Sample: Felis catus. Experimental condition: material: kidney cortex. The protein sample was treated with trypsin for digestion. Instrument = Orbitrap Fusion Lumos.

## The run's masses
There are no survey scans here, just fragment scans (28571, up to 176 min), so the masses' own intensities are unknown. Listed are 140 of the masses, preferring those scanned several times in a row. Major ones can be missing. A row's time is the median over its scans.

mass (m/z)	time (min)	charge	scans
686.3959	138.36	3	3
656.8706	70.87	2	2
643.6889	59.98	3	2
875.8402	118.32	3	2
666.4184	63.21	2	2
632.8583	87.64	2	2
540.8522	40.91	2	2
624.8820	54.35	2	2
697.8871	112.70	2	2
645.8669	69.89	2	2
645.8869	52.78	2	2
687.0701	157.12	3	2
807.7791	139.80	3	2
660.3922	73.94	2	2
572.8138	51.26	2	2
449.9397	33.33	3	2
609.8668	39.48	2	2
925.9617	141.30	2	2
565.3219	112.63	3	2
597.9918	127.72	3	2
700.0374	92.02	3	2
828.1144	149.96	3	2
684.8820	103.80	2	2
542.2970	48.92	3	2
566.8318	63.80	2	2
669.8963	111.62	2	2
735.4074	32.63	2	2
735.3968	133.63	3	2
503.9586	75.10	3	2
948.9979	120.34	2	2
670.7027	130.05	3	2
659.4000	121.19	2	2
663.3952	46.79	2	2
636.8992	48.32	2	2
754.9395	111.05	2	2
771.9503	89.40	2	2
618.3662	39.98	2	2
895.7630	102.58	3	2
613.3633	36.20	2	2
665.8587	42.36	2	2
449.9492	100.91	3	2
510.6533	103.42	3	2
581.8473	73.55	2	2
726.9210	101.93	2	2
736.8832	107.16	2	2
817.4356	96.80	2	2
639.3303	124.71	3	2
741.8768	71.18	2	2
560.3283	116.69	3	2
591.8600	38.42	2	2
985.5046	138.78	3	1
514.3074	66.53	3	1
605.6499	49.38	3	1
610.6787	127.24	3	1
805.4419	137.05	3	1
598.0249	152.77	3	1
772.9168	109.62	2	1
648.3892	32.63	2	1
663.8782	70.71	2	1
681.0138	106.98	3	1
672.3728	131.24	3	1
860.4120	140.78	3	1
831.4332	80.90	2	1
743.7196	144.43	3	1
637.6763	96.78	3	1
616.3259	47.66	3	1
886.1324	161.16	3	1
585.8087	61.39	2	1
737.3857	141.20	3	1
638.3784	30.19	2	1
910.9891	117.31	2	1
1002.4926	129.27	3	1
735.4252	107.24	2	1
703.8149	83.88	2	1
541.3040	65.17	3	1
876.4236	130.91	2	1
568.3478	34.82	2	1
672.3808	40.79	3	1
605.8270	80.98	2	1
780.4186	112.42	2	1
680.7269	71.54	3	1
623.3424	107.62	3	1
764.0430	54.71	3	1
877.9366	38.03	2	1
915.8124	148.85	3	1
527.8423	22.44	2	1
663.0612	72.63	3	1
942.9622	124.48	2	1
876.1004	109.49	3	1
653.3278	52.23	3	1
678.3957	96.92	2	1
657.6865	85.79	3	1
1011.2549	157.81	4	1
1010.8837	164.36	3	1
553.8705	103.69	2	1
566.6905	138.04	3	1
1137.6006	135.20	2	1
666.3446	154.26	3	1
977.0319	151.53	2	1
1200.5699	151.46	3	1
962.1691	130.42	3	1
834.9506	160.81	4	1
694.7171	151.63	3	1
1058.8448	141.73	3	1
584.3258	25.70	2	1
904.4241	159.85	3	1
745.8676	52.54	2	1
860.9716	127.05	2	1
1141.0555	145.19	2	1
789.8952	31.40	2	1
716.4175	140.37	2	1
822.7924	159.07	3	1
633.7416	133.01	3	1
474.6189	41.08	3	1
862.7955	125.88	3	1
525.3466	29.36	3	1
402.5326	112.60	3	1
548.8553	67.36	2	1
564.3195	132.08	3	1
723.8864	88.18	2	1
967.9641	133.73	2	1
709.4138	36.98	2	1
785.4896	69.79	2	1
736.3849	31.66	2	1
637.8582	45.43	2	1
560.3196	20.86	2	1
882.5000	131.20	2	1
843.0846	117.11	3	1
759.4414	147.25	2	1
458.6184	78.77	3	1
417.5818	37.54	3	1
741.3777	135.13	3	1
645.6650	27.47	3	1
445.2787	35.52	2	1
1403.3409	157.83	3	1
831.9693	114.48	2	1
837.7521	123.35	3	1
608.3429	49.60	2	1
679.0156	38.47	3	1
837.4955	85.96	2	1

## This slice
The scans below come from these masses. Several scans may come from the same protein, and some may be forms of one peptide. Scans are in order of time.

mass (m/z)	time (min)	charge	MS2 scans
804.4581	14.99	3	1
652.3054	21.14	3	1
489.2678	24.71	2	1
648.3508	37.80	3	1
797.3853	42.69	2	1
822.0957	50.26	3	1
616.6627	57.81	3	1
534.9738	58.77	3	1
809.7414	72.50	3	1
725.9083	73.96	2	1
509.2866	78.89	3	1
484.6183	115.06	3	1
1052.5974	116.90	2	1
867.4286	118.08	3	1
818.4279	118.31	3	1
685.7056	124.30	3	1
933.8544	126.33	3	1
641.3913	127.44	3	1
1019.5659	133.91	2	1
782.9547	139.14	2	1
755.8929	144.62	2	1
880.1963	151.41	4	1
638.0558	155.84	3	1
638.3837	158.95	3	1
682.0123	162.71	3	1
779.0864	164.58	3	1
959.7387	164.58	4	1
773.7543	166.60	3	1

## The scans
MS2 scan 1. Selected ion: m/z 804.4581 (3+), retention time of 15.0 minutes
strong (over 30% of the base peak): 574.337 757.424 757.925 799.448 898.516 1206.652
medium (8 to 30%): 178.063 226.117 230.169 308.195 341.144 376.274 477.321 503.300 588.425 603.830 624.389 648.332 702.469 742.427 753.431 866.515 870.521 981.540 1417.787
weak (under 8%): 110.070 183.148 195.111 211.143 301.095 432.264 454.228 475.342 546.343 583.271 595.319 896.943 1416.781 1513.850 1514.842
Fragment annotation: 757.925 y11^2+ isotope, 799.448 b7, 898.516 b8, 757.424 y11^2+, 574.337 b4, 1206.652 y8, 376.274 y1, 870.521 a8, 308.195 int(PPL), 624.389 y3, 753.431 y4, 866.515 y5, 477.321 y2, 503.300 b3, 230.169 intact tag, 603.830 y8^2+, 981.540 y6, 341.144 int(PQD), 226.117 int(PQ), 742.427 b6, 648.332 int(PPLPQD), 195.111 int(PP), 454.228 int(LPQD), 1514.842 y11 isotope, 432.264 b2, 583.271 int(PQDLE), 211.143 int(PL), 1513.850 y11, 595.319 y8-NH3^2+, 546.343 a4, 1416.781 y10, 183.148 int(PL-CO)
Matches:
1. [TMT6plex]-TTAAPAGVPPLPQDLEFTK[TMT6plex]	0.99
From: Ubiquinol-cytochrome c reductase core protein 2 (UQCRC2, A0ABI7YQ76)

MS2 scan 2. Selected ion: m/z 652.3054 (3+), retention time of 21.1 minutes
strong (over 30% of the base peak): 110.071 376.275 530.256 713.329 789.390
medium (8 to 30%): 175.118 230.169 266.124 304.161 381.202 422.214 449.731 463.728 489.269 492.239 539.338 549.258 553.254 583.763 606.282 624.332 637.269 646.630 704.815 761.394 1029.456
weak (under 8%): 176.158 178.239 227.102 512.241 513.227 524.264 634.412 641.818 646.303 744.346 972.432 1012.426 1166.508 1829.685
Fragment annotation: 530.256 y4, 789.390 b4, 110.071 H immonium, 713.329 b10^2+, 230.169 intact tag, 1029.456 y9, 624.332 a3, 304.161 y2, 606.282 b8^2+, 761.394 a4, 583.763 y10^2+, 175.118 y1, 463.728 b5^2+, 492.239 b6^2+, 489.269 b2, 704.815 b10-NH3^2+, 646.630 precursor-NH3^3+, 549.258 b7^2+, 972.432 y8, 646.303 precursor-H2O^3+, 1012.426 y9-NH3, 1166.508 y10, 512.241 y4-H2O, 227.102 int(PE), 744.346 y6, 513.227 y4-NH3
Matches:
1. [TMT6plex]-VC[Carbamidomethyl]YHHGNNVDPEER	0.99
From: FAD dependent oxidoreductase domain-containing protein (PIPOX, A0ABI8ALK1)

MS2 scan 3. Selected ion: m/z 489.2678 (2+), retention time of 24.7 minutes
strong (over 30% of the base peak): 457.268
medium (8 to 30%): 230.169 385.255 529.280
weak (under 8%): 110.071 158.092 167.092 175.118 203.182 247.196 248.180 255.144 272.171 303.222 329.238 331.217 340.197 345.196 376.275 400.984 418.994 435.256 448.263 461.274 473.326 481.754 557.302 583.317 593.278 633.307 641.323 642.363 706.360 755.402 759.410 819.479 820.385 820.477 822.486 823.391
Fragment annotation: no assignments
Matches: no confident match

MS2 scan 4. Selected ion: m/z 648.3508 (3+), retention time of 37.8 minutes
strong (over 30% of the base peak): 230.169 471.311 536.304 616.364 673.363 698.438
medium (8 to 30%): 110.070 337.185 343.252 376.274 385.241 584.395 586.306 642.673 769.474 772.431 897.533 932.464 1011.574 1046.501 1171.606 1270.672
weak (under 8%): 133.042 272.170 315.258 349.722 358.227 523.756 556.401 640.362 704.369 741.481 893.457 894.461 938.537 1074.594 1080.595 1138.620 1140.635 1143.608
Fragment annotation: 536.304 y2, 673.363 y3, 698.438 b4, 230.169 intact tag, 471.311 b2, 584.395 b3, 337.185 y3^2+, 376.274 y1, 110.070 H immonium, 897.533 b6, 769.474 b5, 642.673 precursor-NH3^3+, 772.431 y4, 1011.574 b7, 343.252 b1, 1171.606 b8, 1270.672 b9, 1046.501 y6, 932.464 y5, 133.042 C(cam) immonium, 556.401 a3, 704.369 b10^2+, 741.481 a5, 315.258 a1, 1143.608 a8, 523.756 y6^2+
Matches:
1. [TMT6plex]-LQINAQNC[Carbamidomethyl]VHC[Carbamidomethyl]K[TMT6plex]	0.99
From: Electron transfer flavoprotein-ubiquinone oxidoreductase (ETFDH, A0ABI7X8B9)

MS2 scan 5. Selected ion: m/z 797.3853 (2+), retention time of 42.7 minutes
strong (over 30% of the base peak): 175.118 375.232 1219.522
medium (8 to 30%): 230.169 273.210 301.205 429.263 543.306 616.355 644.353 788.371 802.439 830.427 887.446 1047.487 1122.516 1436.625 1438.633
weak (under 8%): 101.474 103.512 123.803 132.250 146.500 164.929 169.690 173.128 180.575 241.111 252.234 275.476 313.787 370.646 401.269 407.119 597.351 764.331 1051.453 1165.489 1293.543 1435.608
Fragment annotation: 375.232 y3, 1219.522 b9, 175.118 y1, 230.169 intact tag, 301.205 b1, 644.353 b4, 429.263 b2, 788.371 precursor-H2O^2+, 830.427 b5, 273.210 a1, 616.355 a4, 1047.487 b7, 887.446 b6, 543.306 b3, 802.439 a5, 764.331 y7, 1293.543 y11, 401.269 a2, 1165.489 y10, 1051.453 y9
Matches:
1. [TMT6plex]-AQNTWGC[Carbamidomethyl]GN[Deamidated]SLR	0.99
From: Lamin A/C (LMNA, A0ABI7X8J7)

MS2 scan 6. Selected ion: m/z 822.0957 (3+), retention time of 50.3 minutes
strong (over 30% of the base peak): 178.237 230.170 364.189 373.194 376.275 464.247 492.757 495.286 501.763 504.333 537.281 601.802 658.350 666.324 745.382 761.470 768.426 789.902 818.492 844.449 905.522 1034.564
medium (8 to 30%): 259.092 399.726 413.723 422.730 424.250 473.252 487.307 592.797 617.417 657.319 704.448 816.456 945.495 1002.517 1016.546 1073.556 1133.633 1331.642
Fragment annotation: 501.763 b8^2+, 666.324 b11^2+, 905.522 y7, 601.802 b10^2+, 818.492 y6, 504.333 y2, 1034.564 y8, 376.275 y1, 492.757 b8-H2O^2+, 373.194 b5^2+, 537.281 b9^2+, 745.382 b5, 658.350 b4, 364.189 b5-H2O^2+, 844.449 b6, 761.470 y5, 230.170 intact tag, 464.247 b7-H2O^2+, 495.286 b3, 413.723 b6-H2O^2+, 704.448 y4, 617.417 y3, 945.495 b7, 1073.556 b9, 1331.642 b11, 424.250 b2, 1002.517 b8, 1133.633 y9, 1016.546 y8-H2O, 422.730 b6^2+, 592.797 b10-H2O^2+, 657.319 b11-H2O^2+, 259.092 int(EE), 487.307 y2-NH3, 816.456 a6, 473.252 b7^2+
Matches:
1. [TMT6plex]-GHAYSVTGAEEVESGGSLQK[TMT6plex]	0.99
From: Calpain-2 catalytic subunit (CAPN2, A0ABI7WJN4)

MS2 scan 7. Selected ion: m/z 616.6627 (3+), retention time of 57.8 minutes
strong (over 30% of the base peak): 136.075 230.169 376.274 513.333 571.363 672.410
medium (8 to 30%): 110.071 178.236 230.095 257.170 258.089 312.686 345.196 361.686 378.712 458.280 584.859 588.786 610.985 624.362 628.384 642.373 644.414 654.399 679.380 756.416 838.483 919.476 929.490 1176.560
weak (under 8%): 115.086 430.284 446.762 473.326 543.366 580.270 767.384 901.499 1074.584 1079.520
Fragment annotation: 672.410 b4, 376.274 y1, 571.363 b3, 230.169 intact tag, 513.333 y2, 136.075 Y immonium, 458.280 b2, 257.170 y2^2+, 756.416 y4, 929.490 b6, 654.399 b4-H2O, 610.985 precursor-NH3^3+, 345.196 b1, 110.071 H immonium, 642.373 y3, 588.786 y7^2+, 258.089 int(PC[Carbamidomethyl]), 230.095 int(PC[Carbamidomethyl]-CO), 1176.560 y7, 919.476 y5, 312.686 y3-H2O^2+, 644.414 a4, 624.362 y3-H2O, 378.712 y4^2+, 1079.520 y6, 580.270 y7-NH3^2+, 430.284 a2, 543.366 a3, 901.499 a6
Matches:
1. [TMT6plex]-DLLTPC[Carbamidomethyl]YNEHK[TMT6plex]	0.99
From: Beta-hexosaminidase subunit beta (HEXB, P49614)

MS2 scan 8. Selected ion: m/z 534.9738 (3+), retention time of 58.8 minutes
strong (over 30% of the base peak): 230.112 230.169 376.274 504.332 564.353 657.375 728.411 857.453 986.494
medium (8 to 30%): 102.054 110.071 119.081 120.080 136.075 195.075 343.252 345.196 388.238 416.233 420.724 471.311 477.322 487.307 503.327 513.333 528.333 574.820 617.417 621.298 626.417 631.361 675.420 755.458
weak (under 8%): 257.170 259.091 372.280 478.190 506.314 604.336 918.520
Fragment annotation: 376.274 y1, 504.332 y2, 230.169 intact tag, 728.411 b5, 857.453 b6, 657.375 b4, 986.494 b7, 617.417 y3, 487.307 y2-NH3, 102.054 E immonium, 471.311 b2, 343.252 b1, 259.091 int(EE)
Matches:
1. [TMT6plex]-IQEGAEELQK[TMT6plex]	0.98
From: ADP-ribosylation factor (A0ABI7ZT40)

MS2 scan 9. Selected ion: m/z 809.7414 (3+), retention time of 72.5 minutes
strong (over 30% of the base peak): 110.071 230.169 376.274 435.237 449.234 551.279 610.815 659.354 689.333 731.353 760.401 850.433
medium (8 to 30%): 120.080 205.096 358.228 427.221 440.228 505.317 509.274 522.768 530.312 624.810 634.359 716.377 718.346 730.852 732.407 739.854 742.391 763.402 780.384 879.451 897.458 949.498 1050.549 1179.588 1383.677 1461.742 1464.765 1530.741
Fragment annotation: 760.401 b5, 850.433 y5, 110.071 H immonium, 449.234 b6^2+, 551.279 b8^2+, 230.169 intact tag, 659.354 b4, 731.353 b11-H2O^2+ isotope, 376.274 y1, 689.333 b10^2+, 634.359 y3, 522.768 b7^2+, 1050.549 y7, 505.317 y2, 730.852 b11-H2O^2+, 949.498 y6, 440.228 b6-H2O^2+, 742.391 b5-H2O, 763.402 y4, 897.458 b6, 1383.677 y10, 120.080 F immonium, 1179.588 y8, 624.810 b9^2+, 358.228 b1, 530.312 b3, 780.384 b12-H2O^2+, 739.854 b11^2+, 1530.741 y11, 205.096 int(FG), 732.407 a5, 879.451 b6-H2O
Matches:
1. [TMT6plex]-QATETHFGFETVSEEEK[TMT6plex]	0.99
From: 2-methoxy-6-polyprenyl-1,4-benzoquinol methylase, mitochondrial (COQ5, A0ABI8A2C8)

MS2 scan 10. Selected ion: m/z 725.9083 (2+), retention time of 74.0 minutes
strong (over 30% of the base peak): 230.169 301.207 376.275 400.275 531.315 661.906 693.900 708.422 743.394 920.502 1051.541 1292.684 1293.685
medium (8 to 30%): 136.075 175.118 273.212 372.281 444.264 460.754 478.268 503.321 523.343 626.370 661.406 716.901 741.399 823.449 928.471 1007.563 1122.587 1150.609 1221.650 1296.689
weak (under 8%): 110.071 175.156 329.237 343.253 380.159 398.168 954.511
Fragment annotation: no assignments
Matches: not identified

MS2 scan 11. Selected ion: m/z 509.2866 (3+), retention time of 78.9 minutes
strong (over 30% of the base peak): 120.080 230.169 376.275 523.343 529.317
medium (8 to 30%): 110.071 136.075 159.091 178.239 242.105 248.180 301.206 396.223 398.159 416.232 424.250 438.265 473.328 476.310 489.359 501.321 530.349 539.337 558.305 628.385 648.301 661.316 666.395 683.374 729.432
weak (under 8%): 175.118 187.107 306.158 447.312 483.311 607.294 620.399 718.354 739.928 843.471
Fragment annotation: 376.275 y1, 230.169 intact tag, 529.317 b3, 120.080 F immonium, 523.343 y2, 628.385 b4, 416.232 b2, 683.374 y3, 729.432 b5, 501.321 a3, 843.471 b6
Matches:
1. [TMT6plex]-GELVTNC[Carbamidomethyl]FK[TMT6plex]	0.99
From: Cullin family profile domain-containing protein (CUL1, A0ABI7ZIF4)

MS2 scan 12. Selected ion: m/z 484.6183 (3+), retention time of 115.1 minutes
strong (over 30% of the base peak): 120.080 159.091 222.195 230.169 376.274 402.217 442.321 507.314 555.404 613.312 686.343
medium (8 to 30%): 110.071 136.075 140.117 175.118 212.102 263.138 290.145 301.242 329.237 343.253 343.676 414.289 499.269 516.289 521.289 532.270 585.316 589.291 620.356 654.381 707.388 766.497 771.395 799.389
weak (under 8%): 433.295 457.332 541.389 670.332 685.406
Fragment annotation: 442.321 b2, 555.404 b3, 230.169 intact tag, 686.343 y6, 343.253 b1, 589.291 y5, 175.118 y1, 343.676 y6^2+, 766.497 b5, 290.145 y2, 532.270 y4
Matches:
1. [TMT6plex]-LVLPNPGLEDR	0.99
From: Transporter (SLC6A19, A0ABI7VQ51)

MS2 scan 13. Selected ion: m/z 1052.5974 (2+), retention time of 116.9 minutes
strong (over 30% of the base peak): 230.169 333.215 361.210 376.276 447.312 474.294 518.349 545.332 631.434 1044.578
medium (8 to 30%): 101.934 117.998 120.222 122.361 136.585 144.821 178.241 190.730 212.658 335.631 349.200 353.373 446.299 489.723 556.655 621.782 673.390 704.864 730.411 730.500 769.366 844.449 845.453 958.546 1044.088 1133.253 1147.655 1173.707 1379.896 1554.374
Fragment annotation: 230.169 intact tag, 361.210 b1, 474.294 b2, 1044.578 b8, 545.332 b3, 518.349 y3, 376.276 y1, 631.434 y4, 447.312 y2, 333.215 a1, 1147.655 y9, 730.500 y5, 1044.088 precursor-NH3^2+, 673.390 b4, 845.453 b6 isotope, 844.449 b6, 730.411 b5, 446.299 a2
Matches:
1. [TMT6plex]-MIAQGNLSNTDVLAAK[TMT6plex]	0.99
From: Ubiquinol-cytochrome c reductase core protein 2 (UQCRC2, A0ABI7YQ76)

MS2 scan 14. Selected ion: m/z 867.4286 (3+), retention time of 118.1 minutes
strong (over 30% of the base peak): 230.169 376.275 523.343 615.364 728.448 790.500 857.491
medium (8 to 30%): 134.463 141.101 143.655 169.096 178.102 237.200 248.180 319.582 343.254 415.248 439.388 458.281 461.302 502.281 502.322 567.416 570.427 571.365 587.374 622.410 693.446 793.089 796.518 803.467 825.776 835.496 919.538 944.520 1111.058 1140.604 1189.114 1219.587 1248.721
Fragment annotation: 790.500 y5, 523.343 y2, 376.275 y1, 615.364 b4, 857.491 b6, 230.169 intact tag, 728.448 b5, 622.410 y3, 169.096 int(PA), 502.281 b3, 693.446 y4, 944.520 b7, 141.101 int(PA-CO), 919.538 y6, 415.248 b2
Matches:
1. [TMT6plex]-ANSILESC[Carbamidomethyl]NM[Oxidation]DSNEPAVFK[TMT6plex]	0.99
From: Platelet endothelial cell adhesion molecule (PECAM1, A0ABI7ZV61)

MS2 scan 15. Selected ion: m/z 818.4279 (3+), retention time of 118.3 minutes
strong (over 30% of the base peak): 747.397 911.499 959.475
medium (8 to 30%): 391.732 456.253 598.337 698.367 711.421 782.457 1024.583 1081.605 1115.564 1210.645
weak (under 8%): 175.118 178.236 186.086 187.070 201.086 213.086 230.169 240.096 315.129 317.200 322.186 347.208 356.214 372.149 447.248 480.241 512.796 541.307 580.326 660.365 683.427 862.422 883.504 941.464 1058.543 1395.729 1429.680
Fragment annotation: 959.475 y9, 911.499 b7, 747.397 y7, 711.421 b5, 782.457 b6, 1024.583 b8, 1115.564 y11, 598.337 b4, 1210.645 b10, 1081.605 b9, 660.365 y6, 230.169 intact tag, 317.200 b1, 580.326 b4-H2O, 201.086 int(AE), 862.422 y8, 186.086 int(QG), 941.464 y9-H2O, 175.118 y1, 1058.543 y10, 187.070 int(GE), 883.504 a7, 372.149 int(GEQG), 213.086 int(PD), 315.129 int(GEQ), 1429.680 y14, 480.241 y9^2+, 1395.729 b12, 683.427 a5
Matches:
1. [TMT6plex]-SPPSLAELGEQGVPDSPTVTSR	0.99
From: Ladinin 1 (LAD1, A0ABI7W7V4)

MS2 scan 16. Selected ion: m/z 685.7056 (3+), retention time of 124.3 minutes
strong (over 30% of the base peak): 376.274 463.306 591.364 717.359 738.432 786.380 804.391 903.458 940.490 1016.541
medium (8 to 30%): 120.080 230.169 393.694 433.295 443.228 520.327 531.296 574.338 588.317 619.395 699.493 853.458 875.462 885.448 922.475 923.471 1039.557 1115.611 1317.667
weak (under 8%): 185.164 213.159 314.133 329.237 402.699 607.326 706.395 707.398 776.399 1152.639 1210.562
Fragment annotation: 903.458 b7, 463.306 y2, 804.391 b6, 786.380 b6-H2O, 940.490 y6, 1016.541 b8, 591.364 y3, 376.274 y1, 738.432 y4, 717.359 b5, 230.169 intact tag, 531.296 b3, 853.458 y5, 120.080 F immonium, 885.448 b7-H2O, 1039.557 y7, 574.338 y3-NH3, 875.462 a7, 923.471 y6-NH3, 922.475 y6-H2O, 588.317 b4, 1317.667 b11, 1115.611 b9, 329.237 b1, 185.164 int(VL-CO), 213.159 int(VL), 1152.639 y8, 776.399 a6
Matches:
1. [TMT6plex]-VSDGESVLVSDFQSK[TMT6plex]	0.99
From: PNPLA domain-containing protein (MMP23B, A0ABI7YDC0)

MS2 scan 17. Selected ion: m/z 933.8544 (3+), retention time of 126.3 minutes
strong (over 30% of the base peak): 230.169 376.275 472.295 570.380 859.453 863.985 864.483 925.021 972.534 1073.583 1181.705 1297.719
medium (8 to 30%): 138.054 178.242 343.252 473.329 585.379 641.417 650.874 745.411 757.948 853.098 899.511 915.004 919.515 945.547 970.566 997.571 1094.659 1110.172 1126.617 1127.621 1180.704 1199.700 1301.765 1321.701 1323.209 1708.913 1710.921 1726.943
Fragment annotation: 230.169 intact tag, 376.275 y1, 859.453 b5, 864.483 y11^2+ isotope, 863.985 y11^2+, 1073.583 b7, 472.295 b2, 972.534 b6, 343.252 b1, 1726.943 y11, 1199.700 y6, 585.379 b3, 650.874 y7^2+, 757.948 y9^2+, 745.411 b4, 1094.659 y5-H2O
Matches:
1. [TMT6plex]-LEIC[Carbamidomethyl]NLTPDTLTSESYK[TMT6plex]K[TMT6plex]	0.99
From: Calpain-2 catalytic subunit (CAPN2, A0ABI7WJN4)

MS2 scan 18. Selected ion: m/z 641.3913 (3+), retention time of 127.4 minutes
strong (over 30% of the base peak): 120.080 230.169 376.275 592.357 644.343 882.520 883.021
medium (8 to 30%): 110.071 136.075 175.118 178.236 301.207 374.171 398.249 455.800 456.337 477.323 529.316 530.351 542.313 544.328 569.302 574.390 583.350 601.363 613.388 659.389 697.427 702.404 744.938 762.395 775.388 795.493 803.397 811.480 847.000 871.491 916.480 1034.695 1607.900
Fragment annotation: 230.169 intact tag, 376.275 y1, 644.343 b4, 529.316 b3, 775.388 b5, 697.427 y8^2+, 811.480 y10^2+, 1034.695 y5, 301.207 b1, 574.390 y6^2+
Matches:
1. [TMT6plex]-ALDDMISTLK[TMT6plex]K[TMT6plex]	0.99
From: T-complex protein 1 subunit gamma (CCT3, A0ABI7XF76)

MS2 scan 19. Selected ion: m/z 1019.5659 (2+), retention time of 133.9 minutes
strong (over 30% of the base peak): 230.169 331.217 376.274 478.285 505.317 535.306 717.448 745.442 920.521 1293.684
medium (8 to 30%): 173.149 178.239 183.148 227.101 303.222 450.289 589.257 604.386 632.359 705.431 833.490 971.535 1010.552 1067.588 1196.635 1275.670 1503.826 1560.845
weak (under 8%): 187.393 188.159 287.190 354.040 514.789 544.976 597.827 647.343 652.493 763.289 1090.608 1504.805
Fragment annotation: 1293.684 y10, 717.448 a5, 745.442 b5, 230.169 intact tag, 535.306 b3, 331.217 b1, 376.274 y1, 478.285 b2, 505.317 y2, 920.521 y7, 1067.588 y8, 833.490 y6, 705.431 y4, 632.359 b4, 604.386 y3, 450.289 a2, 1560.845 y13, 971.535 b7, 1196.635 y9, 1503.826 y12, 1275.670 y10-H2O, 303.222 a1, 227.101 int(PE), 1010.552 precursor-H2O^2+, 589.257 int(PEFSGA), 647.343 y10^2+
Matches:
1. [TMT6plex]-TFGPIPEFSGATVEK[TMT6plex]	0.99
From: L-gulonate 3-dehydrogenase (CRYL1, A0ABI7YSW0)

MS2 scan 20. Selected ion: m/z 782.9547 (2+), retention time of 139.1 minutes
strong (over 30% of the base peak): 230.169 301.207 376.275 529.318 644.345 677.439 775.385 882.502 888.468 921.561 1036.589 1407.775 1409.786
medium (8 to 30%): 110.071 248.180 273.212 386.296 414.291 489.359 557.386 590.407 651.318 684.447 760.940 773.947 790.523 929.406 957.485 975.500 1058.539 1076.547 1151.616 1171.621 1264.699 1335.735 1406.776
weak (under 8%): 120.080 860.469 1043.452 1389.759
Compared with scan 18, the neutral mass is about 357.26 Da lighter. Recurring here: that scan's b1, b3, b4, b5 and y1. Shifted by that mass: that scan's y5 to 677.439 (y4 here).
Fragment annotation: 230.169 intact tag, 644.345 b4, 775.385 b5, 376.275 y1, 921.561 y6, 529.318 b3, 677.439 y4, 1036.589 y7, 301.207 b1, 888.468 b6, 790.523 y5, 773.947 precursor-H2O^2+, 489.359 y2, 414.291 b2, 273.212 a1, 1151.616 y8, 1264.699 y9, 975.500 b7, 590.407 y3, 1058.539 b8-H2O, 1076.547 b8, 957.485 b7-H2O, 1171.621 b9-H2O, 386.296 a2, 860.469 a6
Matches:
1. [TMT6plex]-ALDDMISTLK[TMT6plex]	0.99
From: T-complex protein 1 subunit gamma (CCT3, A0ABI7XF76)

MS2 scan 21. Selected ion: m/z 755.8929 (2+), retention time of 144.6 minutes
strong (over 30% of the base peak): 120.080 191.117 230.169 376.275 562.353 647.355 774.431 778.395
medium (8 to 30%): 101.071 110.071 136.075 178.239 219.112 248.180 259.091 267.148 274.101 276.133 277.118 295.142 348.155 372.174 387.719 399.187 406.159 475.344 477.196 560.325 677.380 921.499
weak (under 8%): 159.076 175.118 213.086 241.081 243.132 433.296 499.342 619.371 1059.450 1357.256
Fragment annotation: 774.431 y4, 120.080 F immonium, 230.169 intact tag, 562.353 y2, 376.275 y1, 191.117 a2, 921.499 y5, 219.112 b2, 277.118 int(FE), 477.196 b4, 259.091 int(EE), 348.155 b3, 406.159 int(FEE), 677.380 y3, 372.174 int(EEL), 243.132 int(EL), 213.086 int(PD), 241.081 int(EE-H2O)
Matches:
1. AFEELFPDWK[TMT6plex]	0.99
From: Electron transfer flavoprotein-ubiquinone oxidoreductase (ETFDH, A0ABI7X8B9)

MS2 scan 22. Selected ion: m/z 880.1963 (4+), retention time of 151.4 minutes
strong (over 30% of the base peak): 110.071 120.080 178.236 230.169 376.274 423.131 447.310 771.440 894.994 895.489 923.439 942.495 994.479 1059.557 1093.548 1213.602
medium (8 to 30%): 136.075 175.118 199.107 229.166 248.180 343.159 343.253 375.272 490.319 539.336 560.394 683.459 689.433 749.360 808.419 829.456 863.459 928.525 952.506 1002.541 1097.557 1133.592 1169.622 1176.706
Fragment annotation: 376.274 y1, 994.479 b7, 447.310 y2, 230.169 intact tag, 895.489 y14^2+ isotope, 1093.548 b8, 923.439 b6, 423.131 int(C[Carbamidomethyl]FD), 1059.557 y17^2+, 894.994 y14^2+, 120.080 F immonium, 952.506 y15^2+, 490.319 b2, 560.394 y3, 689.433 y4, 343.253 b1, 808.419 b5
Matches:
1. [TMT6plex]-LFC[Carbamidomethyl]SADAVC[Carbamidomethyl]FDVDSTVIREEGIDELAK[TMT6plex]	0.99
From: Phosphoserine phosphatase (PSPH, A0ABI7XMX9)

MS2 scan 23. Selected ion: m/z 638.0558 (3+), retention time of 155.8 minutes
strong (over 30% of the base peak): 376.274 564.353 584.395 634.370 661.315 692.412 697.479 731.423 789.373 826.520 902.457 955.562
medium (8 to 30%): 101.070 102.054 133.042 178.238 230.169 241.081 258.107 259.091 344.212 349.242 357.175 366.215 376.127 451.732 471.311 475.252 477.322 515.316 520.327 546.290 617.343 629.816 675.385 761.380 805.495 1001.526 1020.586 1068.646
Fragment annotation: 731.423 y5, 955.562 b7, 584.395 b4, 826.520 b6, 697.479 b5, 376.274 y1, 634.370 y4, 520.327 y3, 230.169 intact tag, 1068.646 b8, 471.311 b3, 366.215 y5^2+, 102.054 E immonium, 259.091 int(EE), 617.343 y4-NH3, 241.081 int(EE-H2O)
Matches:
1. [TMT6plex]-GIALLEELLPNGSK[TMT6plex]	0.99
From: Fission, mitochondrial 1 (FIS1, A0ABI7W8W4)

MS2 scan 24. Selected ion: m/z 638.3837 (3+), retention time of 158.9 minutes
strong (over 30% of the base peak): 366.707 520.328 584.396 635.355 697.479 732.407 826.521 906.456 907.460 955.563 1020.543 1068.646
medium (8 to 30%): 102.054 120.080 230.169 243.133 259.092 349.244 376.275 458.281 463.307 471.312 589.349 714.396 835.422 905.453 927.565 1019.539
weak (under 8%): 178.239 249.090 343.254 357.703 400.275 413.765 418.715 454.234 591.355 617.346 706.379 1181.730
Relative to scan 23, this peptide measures about 0.98 Da heavier. The peaks in common include that scan's b3, b4, b5, b6, b7, b8, y1 and y3. Shifted by that mass, divided by the ion's charge: that scan's y4 to 635.355, y5 to 732.407, y5^2+ to 366.707.
Fragment annotation: 955.563 b7, 732.407 y5, 366.707 y5^2+, 635.355 y4, 520.328 y3, 584.396 b4, 697.479 b5, 826.521 b6, 1068.646 b8, 230.169 intact tag, 376.275 y1, 259.092 int(EE), 102.054 E immonium, 471.312 b3, 927.565 a7, 243.133 int(LE), 463.307 y2, 714.396 y5-H2O, 400.275 b2, 357.703 y5-H2O^2+, 1181.730 b9, 617.346 y4-H2O
Matches:
1. [TMT6plex]-GIALLEELLPN[Deamidated]GSK[TMT6plex]	0.99
From: Fission, mitochondrial 1 (FIS1, A0ABI7W8W4)

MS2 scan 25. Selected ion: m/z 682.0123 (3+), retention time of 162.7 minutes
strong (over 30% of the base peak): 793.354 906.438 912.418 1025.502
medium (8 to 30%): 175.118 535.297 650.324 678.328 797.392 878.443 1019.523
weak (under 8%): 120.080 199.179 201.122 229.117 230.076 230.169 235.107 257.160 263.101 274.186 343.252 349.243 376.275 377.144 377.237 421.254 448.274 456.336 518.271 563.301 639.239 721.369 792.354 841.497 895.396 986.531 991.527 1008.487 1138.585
Fragment annotation: 793.354 b5, 906.438 b6, 912.418 y7, 1025.502 y8, 797.392 y6, 535.297 y4, 1019.523 b7, 678.328 b4, 650.324 y5, 175.118 y1, 878.443 a6, 563.301 b3, 120.080 F immonium, 230.169 intact tag, 1138.585 y9, 448.274 b2, 377.237 b1, 229.117 int(DL), 377.144 int(FDN), 991.527 a7, 235.107 int(DF-CO), 421.254 y3, 274.186 y2, 518.271 y4-NH3, 201.122 int(DL-CO), 263.101 int(DF), 257.160 y2-NH3, 349.243 a1, 895.396 y7-NH3, 230.076 int(DN)
Matches:
1. [TMT6plex]-FADDDLIIDFDNFVR	0.99
From: Calpain-2 catalytic subunit (CAPN2, A0ABI7WJN4)

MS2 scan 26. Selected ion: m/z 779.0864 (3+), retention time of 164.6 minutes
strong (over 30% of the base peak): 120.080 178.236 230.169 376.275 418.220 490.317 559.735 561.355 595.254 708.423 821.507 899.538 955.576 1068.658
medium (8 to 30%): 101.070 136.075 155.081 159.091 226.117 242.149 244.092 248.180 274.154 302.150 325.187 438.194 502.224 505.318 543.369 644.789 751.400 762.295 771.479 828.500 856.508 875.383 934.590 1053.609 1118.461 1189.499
Fragment annotation: 708.423 y4, 376.275 y1, 490.317 y2, 561.355 y3, 120.080 F immonium, 230.169 intact tag, 821.507 y5, 244.092 int(QD), 1189.499 b10, 762.295 b6, 875.383 b7, 325.187 b3-CH4SO, 934.590 y6, 101.070 Q immonium, 242.149 int(LQ), 1118.461 b9
Matches:
1. M[Oxidation]LQEDELQDAVLLLFANK[TMT6plex]	0.99
From: ADP-ribosylation factor (A0ABI7ZT40)

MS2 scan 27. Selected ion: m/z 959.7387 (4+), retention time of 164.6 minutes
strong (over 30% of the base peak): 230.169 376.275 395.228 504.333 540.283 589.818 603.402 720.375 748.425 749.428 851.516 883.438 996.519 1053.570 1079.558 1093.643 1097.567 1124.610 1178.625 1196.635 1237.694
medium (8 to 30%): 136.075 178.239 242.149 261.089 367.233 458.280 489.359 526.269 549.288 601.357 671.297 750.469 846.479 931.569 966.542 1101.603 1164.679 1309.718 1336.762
Fragment annotation: no assignments
Matches: none found

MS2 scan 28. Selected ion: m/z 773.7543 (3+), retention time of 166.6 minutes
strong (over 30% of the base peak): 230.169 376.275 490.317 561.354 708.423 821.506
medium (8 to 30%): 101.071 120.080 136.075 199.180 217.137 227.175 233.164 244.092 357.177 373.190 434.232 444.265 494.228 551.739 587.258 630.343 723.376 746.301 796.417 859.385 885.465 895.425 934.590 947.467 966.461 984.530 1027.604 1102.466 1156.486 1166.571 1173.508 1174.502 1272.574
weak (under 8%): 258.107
Against scan 26, the neutral mass is about 16.00 Da lighter. Recurring here: scan 26's y1, y2, y3, y4, y5 and y6. Shifted by that mass: scan 26's b6 to 746.301, b7 to 859.385, b9 to 1102.466, b10 to 1173.508.
Fragment annotation: 708.423 y4, 561.354 y3, 490.317 y2, 376.275 y1, 230.169 intact tag, 821.506 y5, 120.080 F immonium, 1174.502 b10 isotope, 1272.574 b11, 1173.508 b10, 244.092 int(QD), 1102.466 b9, 746.301 b6, 934.590 y6, 859.385 b7, 373.190 b3, 101.071 Q immonium, 217.137 a2, 227.175 int(LL), 199.180 int(LL-CO), 357.177 int(LQD), 1156.486 b10-NH3, 258.107 int(QE)
Matches:
1. MLQEDELQDAVLLLFANK[TMT6plex]	0.99
From: ADP-ribosylation factor (A0ABI7ZT40)

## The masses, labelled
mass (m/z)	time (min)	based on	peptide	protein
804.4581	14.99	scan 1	[TMT6plex]-TTAAPAGVPPLPQDLEFTK[TMT6plex]	UQCRC2
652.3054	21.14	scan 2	[TMT6plex]-VC[Carbamidomethyl]YHHGNNVDPEER	PIPOX
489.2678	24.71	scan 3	unknown	-
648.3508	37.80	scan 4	[TMT6plex]-LQINAQNC[Carbamidomethyl]VHC[Carbamidomethyl]K[TMT6plex]	ETFDH
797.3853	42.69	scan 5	[TMT6plex]-AQNTWGC[Carbamidomethyl]GN[Deamidated]SLR	LMNA
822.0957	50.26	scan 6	[TMT6plex]-GHAYSVTGAEEVESGGSLQK[TMT6plex]	CAPN2
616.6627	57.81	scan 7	[TMT6plex]-DLLTPC[Carbamidomethyl]YNEHK[TMT6plex]	HEXB
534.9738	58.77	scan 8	[TMT6plex]-IQEGAEELQK[TMT6plex]	ADP-ribosylation factor (A0ABI7ZT40)
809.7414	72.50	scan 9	[TMT6plex]-QATETHFGFETVSEEEK[TMT6plex]	COQ5
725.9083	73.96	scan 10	unknown	-
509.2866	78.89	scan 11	[TMT6plex]-GELVTNC[Carbamidomethyl]FK[TMT6plex]	CUL1
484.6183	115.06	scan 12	[TMT6plex]-LVLPNPGLEDR	SLC6A19
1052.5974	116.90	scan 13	[TMT6plex]-MIAQGNLSNTDVLAAK[TMT6plex]	UQCRC2
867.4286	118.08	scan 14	[TMT6plex]-ANSILESC[Carbamidomethyl]NM[Oxidation]DSNEPAVFK[TMT6plex]	PECAM1
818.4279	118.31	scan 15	[TMT6plex]-SPPSLAELGEQGVPDSPTVTSR	LAD1
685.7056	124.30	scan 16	[TMT6plex]-VSDGESVLVSDFQSK[TMT6plex]	MMP23B
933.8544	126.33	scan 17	[TMT6plex]-LEIC[Carbamidomethyl]NLTPDTLTSESYK[TMT6plex]K[TMT6plex]	CAPN2
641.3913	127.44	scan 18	[TMT6plex]-ALDDMISTLK[TMT6plex]K[TMT6plex]	CCT3
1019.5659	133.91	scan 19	[TMT6plex]-TFGPIPEFSGATVEK[TMT6plex]	CRYL1
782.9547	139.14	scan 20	[TMT6plex]-ALDDMISTLK[TMT6plex]	CCT3
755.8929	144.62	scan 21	AFEELFPDWK[TMT6plex]	ETFDH
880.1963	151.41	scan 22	[TMT6plex]-LFC[Carbamidomethyl]SADAVC[Carbamidomethyl]FDVDSTVIREEGIDELAK[TMT6plex]	PSPH
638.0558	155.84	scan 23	[TMT6plex]-GIALLEELLPNGSK[TMT6plex]	FIS1
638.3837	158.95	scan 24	[TMT6plex]-GIALLEELLPN[Deamidated]GSK[TMT6plex]	FIS1
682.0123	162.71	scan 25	[TMT6plex]-FADDDLIIDFDNFVR	CAPN2
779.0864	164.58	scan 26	M[Oxidation]LQEDELQDAVLLLFANK[TMT6plex]	ADP-ribosylation factor (A0ABI7ZT40)
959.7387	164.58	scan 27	unknown	-
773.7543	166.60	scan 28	MLQEDELQDAVLLLFANK[TMT6plex]	ADP-ribosylation factor (A0ABI7ZT40)

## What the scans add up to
- Scans 1 and 13: 2 peptides of Ubiquinol-cytochrome c reductase core protein 2 (UQCRC2, A0ABI7YQ76). These scans cover residues 24-42 and 360-375 of its 453 residues.
- Scans 4 and 21: 2 peptides of Electron transfer flavoprotein-ubiquinone oxidoreductase (ETFDH, A0ABI7X8B9). These scans cover residues 123-132 and 579-590 of its 617 residues.
- Scans 6, 17 and 25: 3 peptides of Calpain-2 catalytic subunit (CAPN2, A0ABI7WJN4). These scans cover residues 261-280, 338-355 and 650-664 of its 804 residues.
- Scans 8, 26 and 28: 2 peptides of ADP-ribosylation factor (A0ABI7ZT40). These scans cover residues 110-137 of its 190 residues.
- Scans 18 and 20: 2 peptides of T-complex protein 1 subunit gamma (CCT3, A0ABI7XF76). These scans cover residues 129-139 of its 545 residues.